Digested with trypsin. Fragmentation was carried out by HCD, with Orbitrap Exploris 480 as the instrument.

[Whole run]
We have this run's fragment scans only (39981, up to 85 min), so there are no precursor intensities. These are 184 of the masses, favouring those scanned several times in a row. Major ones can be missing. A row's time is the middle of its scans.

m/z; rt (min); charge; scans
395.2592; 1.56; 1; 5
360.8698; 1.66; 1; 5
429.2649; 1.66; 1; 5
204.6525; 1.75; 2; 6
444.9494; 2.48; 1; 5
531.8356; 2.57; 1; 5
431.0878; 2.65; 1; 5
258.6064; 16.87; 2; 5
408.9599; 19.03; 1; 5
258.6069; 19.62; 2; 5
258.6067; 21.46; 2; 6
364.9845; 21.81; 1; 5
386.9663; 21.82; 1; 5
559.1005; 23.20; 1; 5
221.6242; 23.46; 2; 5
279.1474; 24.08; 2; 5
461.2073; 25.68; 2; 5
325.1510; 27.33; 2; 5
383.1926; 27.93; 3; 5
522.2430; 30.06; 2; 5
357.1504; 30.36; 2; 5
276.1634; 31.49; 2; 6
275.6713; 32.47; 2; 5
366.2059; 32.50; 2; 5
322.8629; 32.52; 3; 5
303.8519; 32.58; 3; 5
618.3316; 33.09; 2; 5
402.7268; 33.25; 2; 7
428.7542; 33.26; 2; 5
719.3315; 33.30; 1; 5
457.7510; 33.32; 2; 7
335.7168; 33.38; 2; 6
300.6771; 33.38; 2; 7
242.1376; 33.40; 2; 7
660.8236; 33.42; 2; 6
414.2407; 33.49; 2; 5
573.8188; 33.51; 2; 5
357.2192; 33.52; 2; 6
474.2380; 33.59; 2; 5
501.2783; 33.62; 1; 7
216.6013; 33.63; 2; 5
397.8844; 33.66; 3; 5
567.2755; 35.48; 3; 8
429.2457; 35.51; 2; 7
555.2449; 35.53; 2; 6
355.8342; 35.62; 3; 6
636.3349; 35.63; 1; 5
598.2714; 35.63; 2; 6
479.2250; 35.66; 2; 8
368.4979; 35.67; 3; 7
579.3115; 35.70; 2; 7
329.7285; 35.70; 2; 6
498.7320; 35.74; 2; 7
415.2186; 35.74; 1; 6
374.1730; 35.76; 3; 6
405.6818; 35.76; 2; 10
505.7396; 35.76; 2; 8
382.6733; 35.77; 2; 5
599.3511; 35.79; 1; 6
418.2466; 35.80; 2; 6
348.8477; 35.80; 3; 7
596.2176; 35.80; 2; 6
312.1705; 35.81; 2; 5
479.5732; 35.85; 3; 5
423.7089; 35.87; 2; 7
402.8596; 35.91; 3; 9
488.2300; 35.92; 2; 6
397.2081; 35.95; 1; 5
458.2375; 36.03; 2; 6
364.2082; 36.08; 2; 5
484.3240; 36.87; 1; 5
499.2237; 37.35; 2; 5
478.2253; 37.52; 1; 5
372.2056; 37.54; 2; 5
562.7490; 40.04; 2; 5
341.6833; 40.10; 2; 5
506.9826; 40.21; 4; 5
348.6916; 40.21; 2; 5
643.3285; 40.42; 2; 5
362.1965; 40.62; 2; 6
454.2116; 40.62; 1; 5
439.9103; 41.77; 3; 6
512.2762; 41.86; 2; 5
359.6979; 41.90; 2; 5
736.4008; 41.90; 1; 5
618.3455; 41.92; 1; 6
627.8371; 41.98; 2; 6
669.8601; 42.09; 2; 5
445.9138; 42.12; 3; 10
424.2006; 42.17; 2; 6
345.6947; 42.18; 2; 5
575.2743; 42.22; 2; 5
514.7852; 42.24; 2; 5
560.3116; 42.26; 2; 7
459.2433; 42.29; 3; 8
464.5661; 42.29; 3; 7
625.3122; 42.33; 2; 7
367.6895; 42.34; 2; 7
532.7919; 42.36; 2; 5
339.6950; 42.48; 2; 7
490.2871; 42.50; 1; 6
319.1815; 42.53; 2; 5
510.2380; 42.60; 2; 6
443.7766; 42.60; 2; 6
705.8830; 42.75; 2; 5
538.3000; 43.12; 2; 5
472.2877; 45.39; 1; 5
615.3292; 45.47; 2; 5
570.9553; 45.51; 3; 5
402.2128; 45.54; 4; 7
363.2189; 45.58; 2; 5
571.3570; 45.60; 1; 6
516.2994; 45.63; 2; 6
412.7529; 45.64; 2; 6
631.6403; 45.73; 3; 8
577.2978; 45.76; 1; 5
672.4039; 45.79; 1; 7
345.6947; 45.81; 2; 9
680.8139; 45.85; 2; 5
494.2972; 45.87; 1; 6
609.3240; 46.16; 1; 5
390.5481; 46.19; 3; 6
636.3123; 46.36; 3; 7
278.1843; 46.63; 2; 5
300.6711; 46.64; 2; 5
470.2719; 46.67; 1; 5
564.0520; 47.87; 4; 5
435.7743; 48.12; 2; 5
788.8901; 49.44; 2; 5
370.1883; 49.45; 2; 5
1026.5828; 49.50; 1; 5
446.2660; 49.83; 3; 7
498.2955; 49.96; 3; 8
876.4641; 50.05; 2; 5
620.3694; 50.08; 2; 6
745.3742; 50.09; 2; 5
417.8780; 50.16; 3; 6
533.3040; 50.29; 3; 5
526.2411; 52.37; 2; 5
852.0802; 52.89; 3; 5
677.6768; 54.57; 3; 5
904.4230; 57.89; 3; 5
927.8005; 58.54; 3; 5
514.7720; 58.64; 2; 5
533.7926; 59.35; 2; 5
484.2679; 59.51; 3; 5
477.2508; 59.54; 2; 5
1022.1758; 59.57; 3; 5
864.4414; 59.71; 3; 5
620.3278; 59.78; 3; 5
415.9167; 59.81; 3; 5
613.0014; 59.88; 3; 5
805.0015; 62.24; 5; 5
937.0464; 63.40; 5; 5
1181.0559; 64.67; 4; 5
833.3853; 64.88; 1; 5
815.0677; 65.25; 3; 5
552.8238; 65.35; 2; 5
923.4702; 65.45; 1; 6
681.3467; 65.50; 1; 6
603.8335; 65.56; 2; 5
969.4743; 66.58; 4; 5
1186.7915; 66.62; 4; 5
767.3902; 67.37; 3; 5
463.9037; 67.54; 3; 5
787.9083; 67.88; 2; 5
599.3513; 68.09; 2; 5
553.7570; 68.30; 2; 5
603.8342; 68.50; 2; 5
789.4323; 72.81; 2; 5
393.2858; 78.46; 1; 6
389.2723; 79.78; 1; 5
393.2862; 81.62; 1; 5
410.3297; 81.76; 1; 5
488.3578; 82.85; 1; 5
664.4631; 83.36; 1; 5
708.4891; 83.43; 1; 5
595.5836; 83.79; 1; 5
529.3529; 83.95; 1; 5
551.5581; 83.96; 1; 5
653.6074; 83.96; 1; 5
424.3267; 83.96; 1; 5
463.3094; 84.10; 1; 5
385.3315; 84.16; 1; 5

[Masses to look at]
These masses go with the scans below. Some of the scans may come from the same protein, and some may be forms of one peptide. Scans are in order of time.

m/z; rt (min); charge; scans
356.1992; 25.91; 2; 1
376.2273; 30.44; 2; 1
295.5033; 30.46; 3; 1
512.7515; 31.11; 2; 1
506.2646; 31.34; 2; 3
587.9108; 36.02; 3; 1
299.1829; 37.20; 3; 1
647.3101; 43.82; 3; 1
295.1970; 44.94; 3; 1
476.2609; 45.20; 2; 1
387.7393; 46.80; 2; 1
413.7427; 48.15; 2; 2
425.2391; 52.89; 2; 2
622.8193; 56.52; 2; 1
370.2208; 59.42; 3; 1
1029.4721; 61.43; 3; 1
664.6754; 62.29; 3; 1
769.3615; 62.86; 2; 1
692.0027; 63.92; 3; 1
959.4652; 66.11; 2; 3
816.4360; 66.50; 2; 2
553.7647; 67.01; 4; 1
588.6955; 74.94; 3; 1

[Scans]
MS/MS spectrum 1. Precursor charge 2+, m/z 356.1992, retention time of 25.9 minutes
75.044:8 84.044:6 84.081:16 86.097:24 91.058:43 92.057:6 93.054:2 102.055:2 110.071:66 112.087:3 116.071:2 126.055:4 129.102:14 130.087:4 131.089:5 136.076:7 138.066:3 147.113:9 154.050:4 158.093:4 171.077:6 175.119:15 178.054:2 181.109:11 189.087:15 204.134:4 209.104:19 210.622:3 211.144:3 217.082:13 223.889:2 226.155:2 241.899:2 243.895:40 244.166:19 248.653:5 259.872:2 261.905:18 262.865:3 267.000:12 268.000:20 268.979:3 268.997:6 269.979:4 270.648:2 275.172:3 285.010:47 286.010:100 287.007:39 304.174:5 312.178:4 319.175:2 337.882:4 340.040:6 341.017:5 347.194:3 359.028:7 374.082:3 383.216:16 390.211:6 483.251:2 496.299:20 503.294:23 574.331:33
Fragment assignments: 86.097 is immonium L/I; 110.071 is immonium H; 112.087 is immonium R-NH3; 158.093 is y1-NH3; 175.119 is y1; 181.109 is a2; 209.104 is b2; 304.174 is b3-H2O; 319.175 is y3; 347.194 is precursor-H2O++; 390.211 is y4; 503.294 is y5; 574.331 is y6
Sequence: HALAGSR - confident, 98%

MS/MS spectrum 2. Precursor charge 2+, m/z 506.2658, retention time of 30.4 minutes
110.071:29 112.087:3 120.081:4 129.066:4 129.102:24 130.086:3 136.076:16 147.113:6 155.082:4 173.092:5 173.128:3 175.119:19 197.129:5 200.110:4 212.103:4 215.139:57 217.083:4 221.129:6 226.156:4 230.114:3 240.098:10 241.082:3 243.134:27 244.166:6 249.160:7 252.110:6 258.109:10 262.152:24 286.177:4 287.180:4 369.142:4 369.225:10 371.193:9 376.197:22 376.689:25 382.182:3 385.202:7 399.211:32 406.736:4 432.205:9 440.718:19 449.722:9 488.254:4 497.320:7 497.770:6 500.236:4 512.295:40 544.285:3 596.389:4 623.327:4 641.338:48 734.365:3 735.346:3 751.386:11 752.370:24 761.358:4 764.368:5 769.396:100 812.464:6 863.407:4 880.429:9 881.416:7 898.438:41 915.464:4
Fragment assignments: 110.071 is immonium H; 112.087 is immonium R-NH3; 175.119 is y1; 215.139 is a2; 230.114 is int. EQ-CO; 240.098 is int. EQ-H2O; 243.134 is b2; 258.109 is int. EQ; 262.152 is y2; 371.193 is b3; 376.197 is y6-H2O++; 376.689 is y6-NH3++; 382.182 is y3-NH3; 385.202 is y6++; 399.211 is y3; 440.718 is y7-H2O++; 449.722 is y7++; 500.236 is b4; 512.295 is y4; 623.327 is y5-H2O; 641.338 is y5; 751.386 is y6-H2O; 752.370 is y6-NH3; 769.396 is y6; 880.429 is y7-H2O; 881.416 is y7-NH3; 898.438 is y7
Sequence: LEQELHSR - confident, 99%

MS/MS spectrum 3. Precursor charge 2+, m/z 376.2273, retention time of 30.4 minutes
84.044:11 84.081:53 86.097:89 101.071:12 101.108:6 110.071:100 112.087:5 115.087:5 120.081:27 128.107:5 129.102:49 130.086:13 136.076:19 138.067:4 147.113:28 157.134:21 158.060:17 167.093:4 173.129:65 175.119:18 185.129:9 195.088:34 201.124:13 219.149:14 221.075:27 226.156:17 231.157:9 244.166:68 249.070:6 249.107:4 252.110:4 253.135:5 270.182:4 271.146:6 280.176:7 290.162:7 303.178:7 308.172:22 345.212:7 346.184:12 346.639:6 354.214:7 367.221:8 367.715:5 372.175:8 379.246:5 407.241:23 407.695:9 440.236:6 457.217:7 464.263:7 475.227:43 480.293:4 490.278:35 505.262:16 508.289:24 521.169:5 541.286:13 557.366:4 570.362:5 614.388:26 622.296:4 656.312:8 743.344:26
Fragment assignments: 84.081 is immonium K-NH3; 86.097 is immonium L/I; 101.108 is immonium K; 110.071 is immonium H; 129.102 is y1-H2O; 130.086 is y1-NH3; 147.113 is y1; 167.093 is a2; 173.129 is int. VT-CO; 195.088 is b2; 201.124 is int. VT; 226.156 is y2-H2O; 244.166 is y2; 270.182 is y5-H2O++; 280.176 is a3; 290.162 is b3-H2O; 303.178 is b6++; 308.172 is b3; 345.212 is y3; 367.221 is precursor-H2O++; 367.715 is precursor-NH3++; 379.246 is a4; 407.241 is b4; 480.293 is a5; 490.278 is b5-H2O; 508.289 is b5; 557.366 is y5; 614.388 is y6
Sequence: HGIVTPK - confident, 99%

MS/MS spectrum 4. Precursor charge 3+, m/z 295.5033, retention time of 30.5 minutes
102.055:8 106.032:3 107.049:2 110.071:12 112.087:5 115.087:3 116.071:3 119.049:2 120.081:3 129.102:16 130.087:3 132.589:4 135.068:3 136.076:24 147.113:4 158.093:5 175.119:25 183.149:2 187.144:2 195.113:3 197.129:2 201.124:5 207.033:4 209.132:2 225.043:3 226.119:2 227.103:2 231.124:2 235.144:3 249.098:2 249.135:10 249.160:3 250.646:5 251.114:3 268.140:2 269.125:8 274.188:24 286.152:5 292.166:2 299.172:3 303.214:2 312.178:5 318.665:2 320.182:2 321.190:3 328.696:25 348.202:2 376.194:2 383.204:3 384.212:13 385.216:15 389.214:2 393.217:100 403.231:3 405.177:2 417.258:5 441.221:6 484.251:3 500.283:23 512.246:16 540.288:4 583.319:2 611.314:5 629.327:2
Fragment assignments: 102.055 is immonium E; 112.087 is immonium R-NH3; 158.093 is y1-NH3; 175.119 is y1; 201.124 is a2; 227.103 is int. PE; 250.646 is y4++; 268.140 is int. ER-H2O; 274.188 is y2; 286.152 is int. ER; 320.182 is y5-NH3++; 328.696 is y5++; 383.204 is int. ERP; 384.212 is y6-H2O++; 385.216 is b3; 393.217 is y6++; 403.231 is y3; 500.283 is y4; 512.246 is int. ERPE; 583.319 is a5; 611.314 is b5
Sequence: VERPEVR - confident, 99%

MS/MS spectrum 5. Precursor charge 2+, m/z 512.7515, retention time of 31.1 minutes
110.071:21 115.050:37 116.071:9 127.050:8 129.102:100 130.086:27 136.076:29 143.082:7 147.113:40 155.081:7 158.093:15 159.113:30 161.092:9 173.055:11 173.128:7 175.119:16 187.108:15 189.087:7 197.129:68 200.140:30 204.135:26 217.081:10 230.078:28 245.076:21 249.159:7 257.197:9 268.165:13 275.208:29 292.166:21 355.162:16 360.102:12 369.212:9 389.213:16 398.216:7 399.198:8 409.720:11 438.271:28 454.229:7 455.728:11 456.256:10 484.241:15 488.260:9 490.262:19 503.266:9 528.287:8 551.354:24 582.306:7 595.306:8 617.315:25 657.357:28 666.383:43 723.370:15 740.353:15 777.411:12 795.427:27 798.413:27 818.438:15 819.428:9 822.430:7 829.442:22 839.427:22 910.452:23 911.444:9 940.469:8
Fragment assignments: 115.050 is b2; 129.102 is y1-H2O; 130.086 is y1-NH3; 136.076 is immonium Y; 147.113 is y1; 230.078 is b3; 257.197 is y2-H2O; 275.208 is y2; 360.102 is int. DED; 389.213 is y6-H2O++; 398.216 is y6++; 438.271 is y3; 455.728 is y7++; 484.241 is y8++; 551.354 is y4; 666.383 is y5; 777.411 is y6-H2O; 795.427 is y6; 910.452 is y7
Sequence: GGDEDLYKK - confident, 99%

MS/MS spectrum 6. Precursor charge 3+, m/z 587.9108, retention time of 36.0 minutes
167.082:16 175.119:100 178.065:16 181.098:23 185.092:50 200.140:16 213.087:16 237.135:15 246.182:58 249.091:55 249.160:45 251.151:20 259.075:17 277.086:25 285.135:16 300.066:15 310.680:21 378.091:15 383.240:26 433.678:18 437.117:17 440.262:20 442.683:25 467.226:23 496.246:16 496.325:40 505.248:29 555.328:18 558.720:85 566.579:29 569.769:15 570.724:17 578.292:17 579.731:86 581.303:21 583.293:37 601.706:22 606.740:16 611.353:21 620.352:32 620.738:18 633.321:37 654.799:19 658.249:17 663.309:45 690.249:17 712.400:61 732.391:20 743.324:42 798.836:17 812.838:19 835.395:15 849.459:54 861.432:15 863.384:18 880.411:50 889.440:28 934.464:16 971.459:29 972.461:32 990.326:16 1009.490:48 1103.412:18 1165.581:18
Fragment assignments: 213.087 is b2-CH4SO; 246.182 is y2; 249.091 is a2; 259.075 is b2-H2O; 277.086 is b2; 378.091 is int. C(cam)C(cam)G; 383.240 is y3; 437.117 is b3; 467.226 is int. HTDL; 496.246 is y8-H2O++; 496.325 is y4; 505.248 is y8++; 566.579 is precursor-CH4SO+++; 583.293 is y10++; 611.353 is y5; 654.799 is y11-NH3++; 663.309 is y11++; 690.249 is b11++; 712.400 is y6; 743.324 is y12++; 798.836 is y13-H2O++; 849.459 is y7; 1009.490 is y8; 1165.581 is y10
Sequence: M(ox)EC(cam)C(cam)GVC(cam)HTDLHVK - confident, 99%

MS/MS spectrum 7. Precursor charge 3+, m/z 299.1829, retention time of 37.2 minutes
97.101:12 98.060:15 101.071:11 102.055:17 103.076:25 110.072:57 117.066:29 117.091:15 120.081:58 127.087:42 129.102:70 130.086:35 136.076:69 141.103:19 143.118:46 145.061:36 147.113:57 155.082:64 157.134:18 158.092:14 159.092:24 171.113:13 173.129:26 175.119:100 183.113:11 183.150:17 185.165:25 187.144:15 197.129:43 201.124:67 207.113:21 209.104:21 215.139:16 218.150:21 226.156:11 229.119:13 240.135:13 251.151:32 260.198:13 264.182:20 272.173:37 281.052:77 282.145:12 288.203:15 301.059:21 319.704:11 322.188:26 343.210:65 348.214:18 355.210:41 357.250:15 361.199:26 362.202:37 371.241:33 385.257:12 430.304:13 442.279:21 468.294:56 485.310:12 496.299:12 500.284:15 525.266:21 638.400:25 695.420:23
Fragment assignments: 110.072 is immonium H; 129.102 is y1-H2O; 130.086 is y1-NH3; 147.113 is y1; 173.129 is a2; 183.113 is b2-H2O; 201.124 is b2; 218.150 is y2; 240.135 is b3-H2O; 319.704 is y6++; 322.188 is int. LHA; 348.214 is y7++; 355.210 is y3; 468.294 is y4; 638.400 is y6; 695.420 is y7
Sequence: LSGGILHAK - confident, 99%

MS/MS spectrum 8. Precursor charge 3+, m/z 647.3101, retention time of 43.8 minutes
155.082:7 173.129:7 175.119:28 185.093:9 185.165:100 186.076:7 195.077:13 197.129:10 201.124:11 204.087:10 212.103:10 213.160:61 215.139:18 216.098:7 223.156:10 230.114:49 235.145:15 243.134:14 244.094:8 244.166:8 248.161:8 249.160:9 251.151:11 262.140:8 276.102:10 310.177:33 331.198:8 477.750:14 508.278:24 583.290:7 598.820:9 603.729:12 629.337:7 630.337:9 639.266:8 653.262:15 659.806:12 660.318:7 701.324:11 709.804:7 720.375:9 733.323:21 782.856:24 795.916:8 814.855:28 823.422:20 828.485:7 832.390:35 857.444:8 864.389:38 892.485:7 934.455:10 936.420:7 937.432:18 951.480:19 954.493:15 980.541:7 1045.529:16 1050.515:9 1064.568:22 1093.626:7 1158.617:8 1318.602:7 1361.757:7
Fragment assignments: 185.165 is a2; 213.160 is b2; 310.177 is y2; 659.806 is y11++; 701.324 is y12-CH4SO++; 733.323 is y12++; 782.856 is y13-CH4SO++; 814.855 is y13++; 832.390 is y14-CH4SO++; 864.389 is y14++; 1318.602 is y11
Sequence: LVVYM(ox)GDDERGEHIYK - fairly confident, 90%

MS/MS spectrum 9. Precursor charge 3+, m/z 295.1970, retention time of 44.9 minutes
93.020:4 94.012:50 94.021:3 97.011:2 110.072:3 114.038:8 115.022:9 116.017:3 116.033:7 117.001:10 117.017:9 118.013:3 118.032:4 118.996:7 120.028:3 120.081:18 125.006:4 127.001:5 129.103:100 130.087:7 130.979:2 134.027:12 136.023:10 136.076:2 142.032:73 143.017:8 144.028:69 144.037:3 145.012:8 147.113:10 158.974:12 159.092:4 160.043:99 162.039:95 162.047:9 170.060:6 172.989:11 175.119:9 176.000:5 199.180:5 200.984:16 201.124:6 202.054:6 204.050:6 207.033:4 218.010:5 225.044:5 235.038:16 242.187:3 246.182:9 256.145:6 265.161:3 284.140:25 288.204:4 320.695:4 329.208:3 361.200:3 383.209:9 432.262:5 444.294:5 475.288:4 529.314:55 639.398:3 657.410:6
Fragment assignments: 129.103 is y1-H2O; 130.087 is y1-NH3; 147.113 is y1; 159.092 is immonium W; 199.180 is a2; 246.182 is y2; 265.161 is y4++; 320.695 is y5-NH3++; 329.208 is y5++; 432.262 is y3; 529.314 is y4; 657.410 is y5
Sequence: LIKPWVK - fairly confident, 90%

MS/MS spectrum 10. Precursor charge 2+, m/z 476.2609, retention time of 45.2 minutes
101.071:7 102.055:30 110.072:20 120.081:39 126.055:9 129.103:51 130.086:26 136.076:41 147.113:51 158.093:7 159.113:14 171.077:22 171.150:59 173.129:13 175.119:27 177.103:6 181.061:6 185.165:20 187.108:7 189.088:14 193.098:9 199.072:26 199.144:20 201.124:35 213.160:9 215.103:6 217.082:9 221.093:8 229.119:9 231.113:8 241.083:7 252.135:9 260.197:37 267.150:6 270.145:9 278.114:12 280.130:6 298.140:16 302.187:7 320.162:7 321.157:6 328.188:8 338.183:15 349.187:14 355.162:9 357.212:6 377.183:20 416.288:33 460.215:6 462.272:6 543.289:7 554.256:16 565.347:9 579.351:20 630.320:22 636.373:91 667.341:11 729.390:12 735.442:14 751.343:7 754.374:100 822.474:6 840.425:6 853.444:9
Fragment assignments: 102.055 is a1; 129.103 is y1-H2O; 130.086 is y1-NH3; 136.076 is immonium Y; 147.113 is y1; 189.088 is a2; 199.072 is b2-H2O; 217.082 is b2; 260.197 is y2; 278.114 is int. GYG; 298.140 is b3-H2O; 320.162 is int. VGY; 355.162 is b4-H2O; 377.183 is int. VGYG; 416.288 is y4; 579.351 is y5; 636.373 is y6; 735.442 is y7; 822.474 is y8
Sequence: ESVGYGVIK - confident, 99%
Probably co-isolated: LVDIEQVSSTHAK, charge 3, m/z 476.26; its peaks: 213.160 is b2; 328.188 is b3; 543.289 is y5; 630.320 is y6; 729.390 is y7

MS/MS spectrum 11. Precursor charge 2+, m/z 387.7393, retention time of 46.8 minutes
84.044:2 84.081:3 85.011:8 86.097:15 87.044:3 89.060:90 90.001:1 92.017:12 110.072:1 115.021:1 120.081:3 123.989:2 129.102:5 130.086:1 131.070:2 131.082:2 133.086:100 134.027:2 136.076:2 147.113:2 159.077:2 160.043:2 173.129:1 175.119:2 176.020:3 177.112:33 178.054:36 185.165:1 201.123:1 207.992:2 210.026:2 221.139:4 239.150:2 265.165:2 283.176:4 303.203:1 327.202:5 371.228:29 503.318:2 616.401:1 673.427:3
Fragment assignments: 84.081 is immonium K-NH3; 86.097 is immonium L/I; 129.102 is y1-H2O; 130.086 is y1-NH3; 131.082 is a2; 147.113 is y1; 159.077 is b2; 303.203 is y3; 503.318 is y5; 616.401 is y6; 673.427 is y7
Sequence: TGLSLGVK - fairly confident, 90%

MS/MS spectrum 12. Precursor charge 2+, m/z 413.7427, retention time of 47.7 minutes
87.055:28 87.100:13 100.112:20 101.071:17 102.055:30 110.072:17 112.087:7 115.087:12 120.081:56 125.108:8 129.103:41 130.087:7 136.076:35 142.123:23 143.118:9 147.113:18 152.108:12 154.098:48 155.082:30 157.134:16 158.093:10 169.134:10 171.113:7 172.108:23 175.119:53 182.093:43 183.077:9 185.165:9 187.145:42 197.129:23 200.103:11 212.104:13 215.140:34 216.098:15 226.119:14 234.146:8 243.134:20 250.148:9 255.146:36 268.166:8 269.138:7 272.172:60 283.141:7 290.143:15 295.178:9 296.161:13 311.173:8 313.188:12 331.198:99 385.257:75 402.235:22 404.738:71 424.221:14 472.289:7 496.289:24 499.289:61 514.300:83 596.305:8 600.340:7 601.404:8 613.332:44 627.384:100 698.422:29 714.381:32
Fragment assignments: 101.071 is a1; 102.055 is immonium E; 112.087 is immonium R-NH3; 158.093 is y1-NH3; 172.108 is a2; 175.119 is y1; 182.093 is b2-H2O; 183.077 is b2-NH3; 200.103 is b2; 215.140 is int. LE-CO; 243.134 is int. LE; 255.146 is y2-NH3; 272.172 is y2; 295.178 is b3-H2O; 296.161 is b3-NH3; 313.188 is b3; 385.257 is y3; 404.738 is precursor-H2O++; 424.221 is b4-H2O; 496.289 is y4-H2O; 514.300 is y4; 627.384 is y5; 698.422 is y6
Sequence: QALELPR - confident, 99%

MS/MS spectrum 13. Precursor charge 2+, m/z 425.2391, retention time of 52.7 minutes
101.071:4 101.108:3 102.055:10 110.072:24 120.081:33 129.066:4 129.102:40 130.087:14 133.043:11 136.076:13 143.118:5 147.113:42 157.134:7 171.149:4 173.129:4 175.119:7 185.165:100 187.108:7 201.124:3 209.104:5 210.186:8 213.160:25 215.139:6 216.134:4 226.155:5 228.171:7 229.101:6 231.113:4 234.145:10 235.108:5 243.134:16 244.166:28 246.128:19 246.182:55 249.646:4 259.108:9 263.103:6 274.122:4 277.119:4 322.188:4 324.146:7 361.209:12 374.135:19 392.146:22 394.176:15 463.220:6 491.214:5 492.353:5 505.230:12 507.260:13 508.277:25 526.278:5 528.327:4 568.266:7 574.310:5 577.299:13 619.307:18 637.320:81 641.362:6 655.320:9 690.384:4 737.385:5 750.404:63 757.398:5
Fragment assignments: 101.108 is immonium K; 102.055 is immonium E; 120.081 is immonium F; 129.102 is y1-H2O; 130.087 is y1-NH3; 147.113 is y1; 185.165 is a2; 213.160 is b2; 215.139 is int. LE-CO; 228.171 is y2-H2O; 235.108 is int. FD-CO; 243.134 is int. LE; 246.128 is y4-NH3++; 246.182 is y2; 259.108 is int. EF-H2O; 263.103 is int. FD; 277.119 is int. EF; 361.209 is y3; 374.135 is int. EFD-H2O; 392.146 is int. EFD; 491.214 is int. EFDV; 505.230 is int. LEFD; 508.277 is y4; 619.307 is y5-H2O; 637.320 is y5; 750.404 is y6
Sequence: VLEFDVK - confident, 99%

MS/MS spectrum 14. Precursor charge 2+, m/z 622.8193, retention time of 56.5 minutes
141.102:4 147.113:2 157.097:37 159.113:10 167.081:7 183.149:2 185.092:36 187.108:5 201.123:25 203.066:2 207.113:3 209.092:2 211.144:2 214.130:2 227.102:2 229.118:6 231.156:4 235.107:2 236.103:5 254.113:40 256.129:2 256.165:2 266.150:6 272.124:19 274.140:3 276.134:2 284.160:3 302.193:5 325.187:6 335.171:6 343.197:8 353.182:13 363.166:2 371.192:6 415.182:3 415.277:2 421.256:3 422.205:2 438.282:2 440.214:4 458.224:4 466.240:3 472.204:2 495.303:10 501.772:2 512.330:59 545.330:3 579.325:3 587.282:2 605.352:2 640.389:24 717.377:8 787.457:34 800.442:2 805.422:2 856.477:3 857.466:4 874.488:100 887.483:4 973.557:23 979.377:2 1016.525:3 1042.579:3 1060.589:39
Fragment assignments: 147.113 is y1; 201.123 is a2; 229.118 is b2; 415.182 is b4; 545.330 is y5; 717.377 is y7; 887.483 is y9; 1016.525 is y10
Sequence: DIEGIGDADLVK - fairly confident, 90%

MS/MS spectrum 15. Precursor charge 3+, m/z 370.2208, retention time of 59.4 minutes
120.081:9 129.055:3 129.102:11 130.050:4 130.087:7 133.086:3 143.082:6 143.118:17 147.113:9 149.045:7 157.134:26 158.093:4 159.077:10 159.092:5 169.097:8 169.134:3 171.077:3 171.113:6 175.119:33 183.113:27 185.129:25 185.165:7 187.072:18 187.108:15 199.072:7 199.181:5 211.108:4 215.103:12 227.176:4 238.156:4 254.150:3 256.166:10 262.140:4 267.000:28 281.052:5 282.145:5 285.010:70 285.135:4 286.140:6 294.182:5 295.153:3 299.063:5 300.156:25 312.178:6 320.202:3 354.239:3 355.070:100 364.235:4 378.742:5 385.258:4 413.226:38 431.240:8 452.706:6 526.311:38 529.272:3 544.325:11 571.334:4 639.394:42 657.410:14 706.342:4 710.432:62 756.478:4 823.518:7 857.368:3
Fragment assignments: 158.093 is y1-NH3; 175.119 is y1; 187.108 is a2; 215.103 is b2; 256.166 is int. ALA; 286.140 is b3; 295.153 is y2-NH3; 300.156 is int. DAL; 312.178 is y2; 320.202 is y5++; 413.226 is y3; 526.311 is y4; 639.394 is y5; 710.432 is y6; 823.518 is y7
Sequence: VDALALITHR - confident, 99%

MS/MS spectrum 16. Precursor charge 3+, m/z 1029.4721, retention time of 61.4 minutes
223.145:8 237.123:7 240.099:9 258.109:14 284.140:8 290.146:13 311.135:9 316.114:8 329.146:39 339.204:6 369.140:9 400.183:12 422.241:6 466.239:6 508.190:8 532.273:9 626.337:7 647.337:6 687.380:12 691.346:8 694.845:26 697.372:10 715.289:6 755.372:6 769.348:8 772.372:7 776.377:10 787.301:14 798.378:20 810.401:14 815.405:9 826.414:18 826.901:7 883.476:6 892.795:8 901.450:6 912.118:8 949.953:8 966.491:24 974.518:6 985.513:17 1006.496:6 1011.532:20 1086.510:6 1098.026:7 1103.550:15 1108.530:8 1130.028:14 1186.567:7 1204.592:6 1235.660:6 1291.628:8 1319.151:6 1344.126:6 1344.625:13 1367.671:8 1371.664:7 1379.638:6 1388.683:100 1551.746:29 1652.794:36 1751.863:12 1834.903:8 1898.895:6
Fragment assignments: 240.099 is int. EQ-H2O; 258.109 is int. EQ; 311.135 is b3-H2O; 316.114 is int. GEE; 329.146 is b3; 400.183 is b4; 508.190 is int. SC(cam)IM(ox); 647.337 is y5; 694.845 is y12++; 715.289 is b7; 776.377 is y13++; 810.401 is y6; 826.901 is y14++; 949.953 is y16++; 966.491 is y8; 1006.496 is y17++; 1086.510 is y18++; 1098.026 is y19-CH4SO++; 1103.550 is y9; 1130.028 is y19++; 1186.567 is y20++; 1204.592 is y10; 1291.628 is y11; 1344.126 is y23++; 1344.625 is y23++ 13C; 1371.664 is y12-NH3; 1379.638 is y24++; 1388.683 is y12; 1551.746 is y13; 1652.794 is y14; 1751.863 is y15; 1834.903 is y16-CH4SO; 1898.895 is y16
Sequence: AEQAGEELSC(cam)IM(ox)VTYPSTHGVYEETIR - confident, 99%

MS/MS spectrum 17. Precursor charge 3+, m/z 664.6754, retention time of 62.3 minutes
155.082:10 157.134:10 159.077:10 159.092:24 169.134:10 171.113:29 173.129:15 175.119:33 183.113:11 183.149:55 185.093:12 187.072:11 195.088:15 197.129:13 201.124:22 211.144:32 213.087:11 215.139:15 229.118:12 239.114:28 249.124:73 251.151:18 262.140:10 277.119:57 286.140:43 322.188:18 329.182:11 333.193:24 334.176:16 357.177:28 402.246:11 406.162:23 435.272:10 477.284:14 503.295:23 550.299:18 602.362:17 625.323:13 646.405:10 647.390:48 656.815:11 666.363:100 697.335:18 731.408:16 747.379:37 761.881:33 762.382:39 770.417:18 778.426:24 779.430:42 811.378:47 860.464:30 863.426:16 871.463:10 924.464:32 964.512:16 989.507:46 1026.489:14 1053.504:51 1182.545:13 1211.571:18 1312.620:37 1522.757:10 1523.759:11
Fragment assignments: 171.113 is b2; 262.140 is y2; 286.140 is b3; 329.182 is a4; 357.177 is b4; 625.323 is y5; 656.815 is y11++; 761.881 is y13++; 762.382 is y6; 863.426 is y7; 1026.489 is y8; 1211.571 is y10; 1312.620 is y11; 1522.757 is y13; 1523.759 is y13 13C
Sequence: GIDALPLTGQYTHYSLDK - confident, 99%
Probably co-isolated: FEELNM(ox)DLFR, charge 2, m/z 665.31; its peaks: 175.119 is y1; 277.119 is b2; 322.188 is y2; 406.162 is b3; 435.272 is y3; 550.299 is y4; 697.335 is y5; 811.378 is y6; 924.464 is y7; 1053.504 is y8; 1182.545 is y9

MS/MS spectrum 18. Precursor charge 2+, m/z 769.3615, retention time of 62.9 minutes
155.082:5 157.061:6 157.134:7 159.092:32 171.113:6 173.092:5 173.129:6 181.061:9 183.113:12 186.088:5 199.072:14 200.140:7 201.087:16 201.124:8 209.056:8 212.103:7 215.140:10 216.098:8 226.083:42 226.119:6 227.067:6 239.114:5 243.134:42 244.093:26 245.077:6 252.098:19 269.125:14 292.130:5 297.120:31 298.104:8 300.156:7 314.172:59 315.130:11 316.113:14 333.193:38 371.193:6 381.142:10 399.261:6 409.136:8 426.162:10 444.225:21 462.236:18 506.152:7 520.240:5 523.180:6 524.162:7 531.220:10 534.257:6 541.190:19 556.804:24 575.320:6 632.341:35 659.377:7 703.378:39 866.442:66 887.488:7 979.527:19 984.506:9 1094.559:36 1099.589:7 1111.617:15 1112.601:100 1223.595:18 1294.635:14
Fragment assignments: 159.092 is immonium W; 171.113 is int. GI; 173.092 is int. AE-CO; 186.088 is int. NA; 201.087 is int. AE; 215.140 is int. IE-CO; 216.098 is a2; 226.083 is b2-H2O; 227.067 is b2-NH3; 243.134 is int. IE; 244.093 is b2; 245.077 is int. ED; 292.130 is int. YAG; 297.120 is b3-H2O; 298.104 is b3-NH3; 300.156 is int. GIE; 315.130 is b3; 316.113 is int. AED; 333.193 is y2; 371.193 is int. AGIE; 426.162 is b4-H2O; 444.225 is y3-H2O; 462.236 is y3; 541.190 is b5-H2O; 575.320 is y4; 632.341 is y5; 703.378 is y6; 866.442 is y7; 979.527 is y8; 1094.559 is y9; 1223.595 is y10; 1294.635 is y11
Sequence: ENAEDIYAGIEWK - confident, 99%

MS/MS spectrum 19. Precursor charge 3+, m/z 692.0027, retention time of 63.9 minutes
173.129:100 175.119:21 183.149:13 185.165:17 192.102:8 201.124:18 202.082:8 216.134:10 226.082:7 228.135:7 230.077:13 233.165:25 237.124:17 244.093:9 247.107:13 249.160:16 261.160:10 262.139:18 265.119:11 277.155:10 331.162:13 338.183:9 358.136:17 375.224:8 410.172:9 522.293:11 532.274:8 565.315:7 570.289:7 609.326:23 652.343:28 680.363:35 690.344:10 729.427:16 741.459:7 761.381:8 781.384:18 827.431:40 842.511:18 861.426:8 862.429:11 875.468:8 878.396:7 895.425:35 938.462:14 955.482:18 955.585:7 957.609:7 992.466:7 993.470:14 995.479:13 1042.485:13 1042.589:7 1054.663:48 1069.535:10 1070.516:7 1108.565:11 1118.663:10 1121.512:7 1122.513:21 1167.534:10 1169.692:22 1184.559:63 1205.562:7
Fragment assignments: 175.119 is y1; 185.165 is a2; 338.183 is y2; 565.315 is y4; 570.289 is b5; 652.343 is y5; 781.384 is y6; 878.396 is y7-NH3; 895.425 is y7; 1205.562 is y9
Sequence: VINDQVAEYFNESQVYR - confident, 99%

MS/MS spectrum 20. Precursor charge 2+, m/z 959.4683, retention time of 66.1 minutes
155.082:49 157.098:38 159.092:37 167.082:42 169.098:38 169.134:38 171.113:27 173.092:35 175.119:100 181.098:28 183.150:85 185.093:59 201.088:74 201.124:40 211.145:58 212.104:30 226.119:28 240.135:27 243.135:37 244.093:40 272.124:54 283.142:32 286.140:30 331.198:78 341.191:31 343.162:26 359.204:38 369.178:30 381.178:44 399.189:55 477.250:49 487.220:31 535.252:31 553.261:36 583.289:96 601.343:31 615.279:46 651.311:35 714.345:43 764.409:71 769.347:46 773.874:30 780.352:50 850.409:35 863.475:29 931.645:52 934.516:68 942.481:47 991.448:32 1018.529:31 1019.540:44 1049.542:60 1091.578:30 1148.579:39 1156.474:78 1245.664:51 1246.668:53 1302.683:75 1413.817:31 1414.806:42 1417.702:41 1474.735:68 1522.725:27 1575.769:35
Fragment assignments: 173.092 is a2; 175.119 is y1; 201.088 is b2; 272.124 is b3; 286.140 is int. VDA; 343.162 is b4; 369.178 is int. N(deam)GPV; 601.343 is y5; 764.409 is y6; 863.475 is y7; 934.516 is y8; 1049.542 is y9; 1245.664 is y11; 1246.668 is y11 13C; 1302.683 is y12; 1417.702 is y13; 1474.735 is y14; 1575.769 is y15
Sequence: AEAATGN(deam)GPVDAVYQAINR - confident, 99%

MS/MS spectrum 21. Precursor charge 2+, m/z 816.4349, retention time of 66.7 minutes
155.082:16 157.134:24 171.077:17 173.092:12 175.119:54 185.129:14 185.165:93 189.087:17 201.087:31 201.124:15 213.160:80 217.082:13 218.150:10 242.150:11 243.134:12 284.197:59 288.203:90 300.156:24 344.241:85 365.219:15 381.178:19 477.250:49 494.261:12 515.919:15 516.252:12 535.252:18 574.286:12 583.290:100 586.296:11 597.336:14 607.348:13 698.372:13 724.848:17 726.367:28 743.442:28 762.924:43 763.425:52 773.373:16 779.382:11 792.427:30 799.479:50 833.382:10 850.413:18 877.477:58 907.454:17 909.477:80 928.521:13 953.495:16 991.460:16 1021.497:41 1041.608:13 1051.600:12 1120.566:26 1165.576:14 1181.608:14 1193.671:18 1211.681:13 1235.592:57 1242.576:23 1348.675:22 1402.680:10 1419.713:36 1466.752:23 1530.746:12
Fragment assignments: 185.165 is a2; 201.124 is y2-NH3; 213.160 is b2; 218.150 is y2; 284.197 is b3; 300.156 is int. AID; 365.219 is y3; 907.454 is y8; 1021.497 is y9; 1120.566 is y10; 1235.592 is y11; 1348.675 is y12; 1402.680 is y13-NH3; 1419.713 is y13
Sequence: VIAIDVNQGQ(deam)LDFAK - leaning, 65%; VIAIDVNQ(deam)GQLDFAK - doubtful, 25%

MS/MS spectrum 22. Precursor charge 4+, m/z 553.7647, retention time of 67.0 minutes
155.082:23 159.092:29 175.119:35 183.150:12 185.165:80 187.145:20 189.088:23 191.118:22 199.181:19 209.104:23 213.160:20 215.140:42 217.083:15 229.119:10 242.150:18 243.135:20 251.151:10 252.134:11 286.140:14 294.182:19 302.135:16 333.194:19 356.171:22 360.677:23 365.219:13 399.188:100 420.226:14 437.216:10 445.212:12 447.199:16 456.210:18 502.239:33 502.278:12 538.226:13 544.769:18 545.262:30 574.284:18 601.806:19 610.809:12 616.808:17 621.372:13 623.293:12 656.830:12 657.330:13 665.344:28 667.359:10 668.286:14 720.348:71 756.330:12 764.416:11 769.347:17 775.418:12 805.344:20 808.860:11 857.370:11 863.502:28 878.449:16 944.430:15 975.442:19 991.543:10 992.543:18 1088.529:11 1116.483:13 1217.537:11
Fragment assignments: 159.092 is immonium W; 175.119 is y1; 185.165 is a2; 213.160 is b2; 286.140 is int. LDG; 360.677 is y5++; 437.216 is y3; 623.293 is y4; 720.348 is y5; 944.430 is y7; 1116.483 is y9; 1217.537 is y10
Sequence: LVLDGVFNHTGDSHPWFDR - fairly confident, 90%

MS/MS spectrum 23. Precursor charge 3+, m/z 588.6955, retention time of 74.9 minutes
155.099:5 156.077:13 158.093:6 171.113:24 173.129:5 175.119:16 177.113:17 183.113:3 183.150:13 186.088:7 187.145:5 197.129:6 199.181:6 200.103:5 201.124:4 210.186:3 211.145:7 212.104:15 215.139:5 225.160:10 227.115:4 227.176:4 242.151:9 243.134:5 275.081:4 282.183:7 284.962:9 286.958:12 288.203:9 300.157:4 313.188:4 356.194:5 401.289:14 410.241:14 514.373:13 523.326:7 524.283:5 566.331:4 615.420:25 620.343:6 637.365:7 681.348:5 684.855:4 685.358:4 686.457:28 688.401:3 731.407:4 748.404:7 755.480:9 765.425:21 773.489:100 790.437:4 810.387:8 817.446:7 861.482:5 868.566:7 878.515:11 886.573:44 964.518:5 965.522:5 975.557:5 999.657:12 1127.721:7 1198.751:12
Fragment assignments: 158.093 is y1-NH3; 171.113 is b2; 173.129 is int. LS-CO; 175.119 is y1; 183.113 is int. LS-H2O; 183.150 is int. PI-CO; 186.088 is int. AN; 187.145 is int. TL-CO; 197.129 is int. TL-H2O; 199.181 is int. IL-CO; 200.103 is int. AQ; 201.124 is int. LS; 211.145 is int. PI; 212.104 is int. NP; 215.139 is int. TL; 227.176 is int. IL; 242.151 is b3; 282.183 is int. PIA; 288.203 is y2; 313.188 is int. IAQ; 356.194 is b4; 401.289 is y3; 410.241 is int. PIAQ; 514.373 is y4; 523.326 is int. PIAQI; 566.331 is b6; 615.420 is y5; 620.343 is b7-NH3; 637.365 is b7; 686.457 is y6; 748.404 is b8-NH3; 755.480 is y7-H2O; 765.425 is b8; 773.489 is y7; 861.482 is b9-NH3; 868.566 is y8-H2O; 878.515 is b9; 886.573 is y8; 999.657 is y9; 1127.721 is y10; 1198.751 is y11
Sequence: GIANPIAQILSATLLLR - confident, 99%

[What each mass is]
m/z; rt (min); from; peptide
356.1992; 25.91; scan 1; HALAGSR
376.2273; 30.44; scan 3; HGIVTPK
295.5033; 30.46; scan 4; VERPEVR
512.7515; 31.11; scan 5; GGDEDLYKK
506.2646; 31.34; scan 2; LEQELHSR
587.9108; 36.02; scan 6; M(ox)EC(cam)C(cam)GVC(cam)HTDLHVK
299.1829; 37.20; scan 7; LSGGILHAK
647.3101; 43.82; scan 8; LVVYM(ox)GDDERGEHIYK
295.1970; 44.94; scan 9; LIKPWVK
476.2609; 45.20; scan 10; ESVGYGVIK
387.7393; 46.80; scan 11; TGLSLGVK
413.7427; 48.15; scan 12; QALELPR
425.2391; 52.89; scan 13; VLEFDVK
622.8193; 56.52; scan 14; DIEGIGDADLVK
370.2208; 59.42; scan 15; VDALALITHR
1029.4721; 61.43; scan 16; AEQAGEELSC(cam)IM(ox)VTYPSTHGVYEETIR
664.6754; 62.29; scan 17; GIDALPLTGQYTHYSLDK
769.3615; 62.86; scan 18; ENAEDIYAGIEWK
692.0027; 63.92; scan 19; VINDQVAEYFNESQVYR
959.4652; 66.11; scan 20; AEAATGN(deam)GPVDAVYQAINR
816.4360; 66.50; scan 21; VIAIDVNQGQ(deam)LDFAK (site uncertain)
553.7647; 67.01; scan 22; LVLDGVFNHTGDSHPWFDR
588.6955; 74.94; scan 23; GIANPIAQILSATLLLR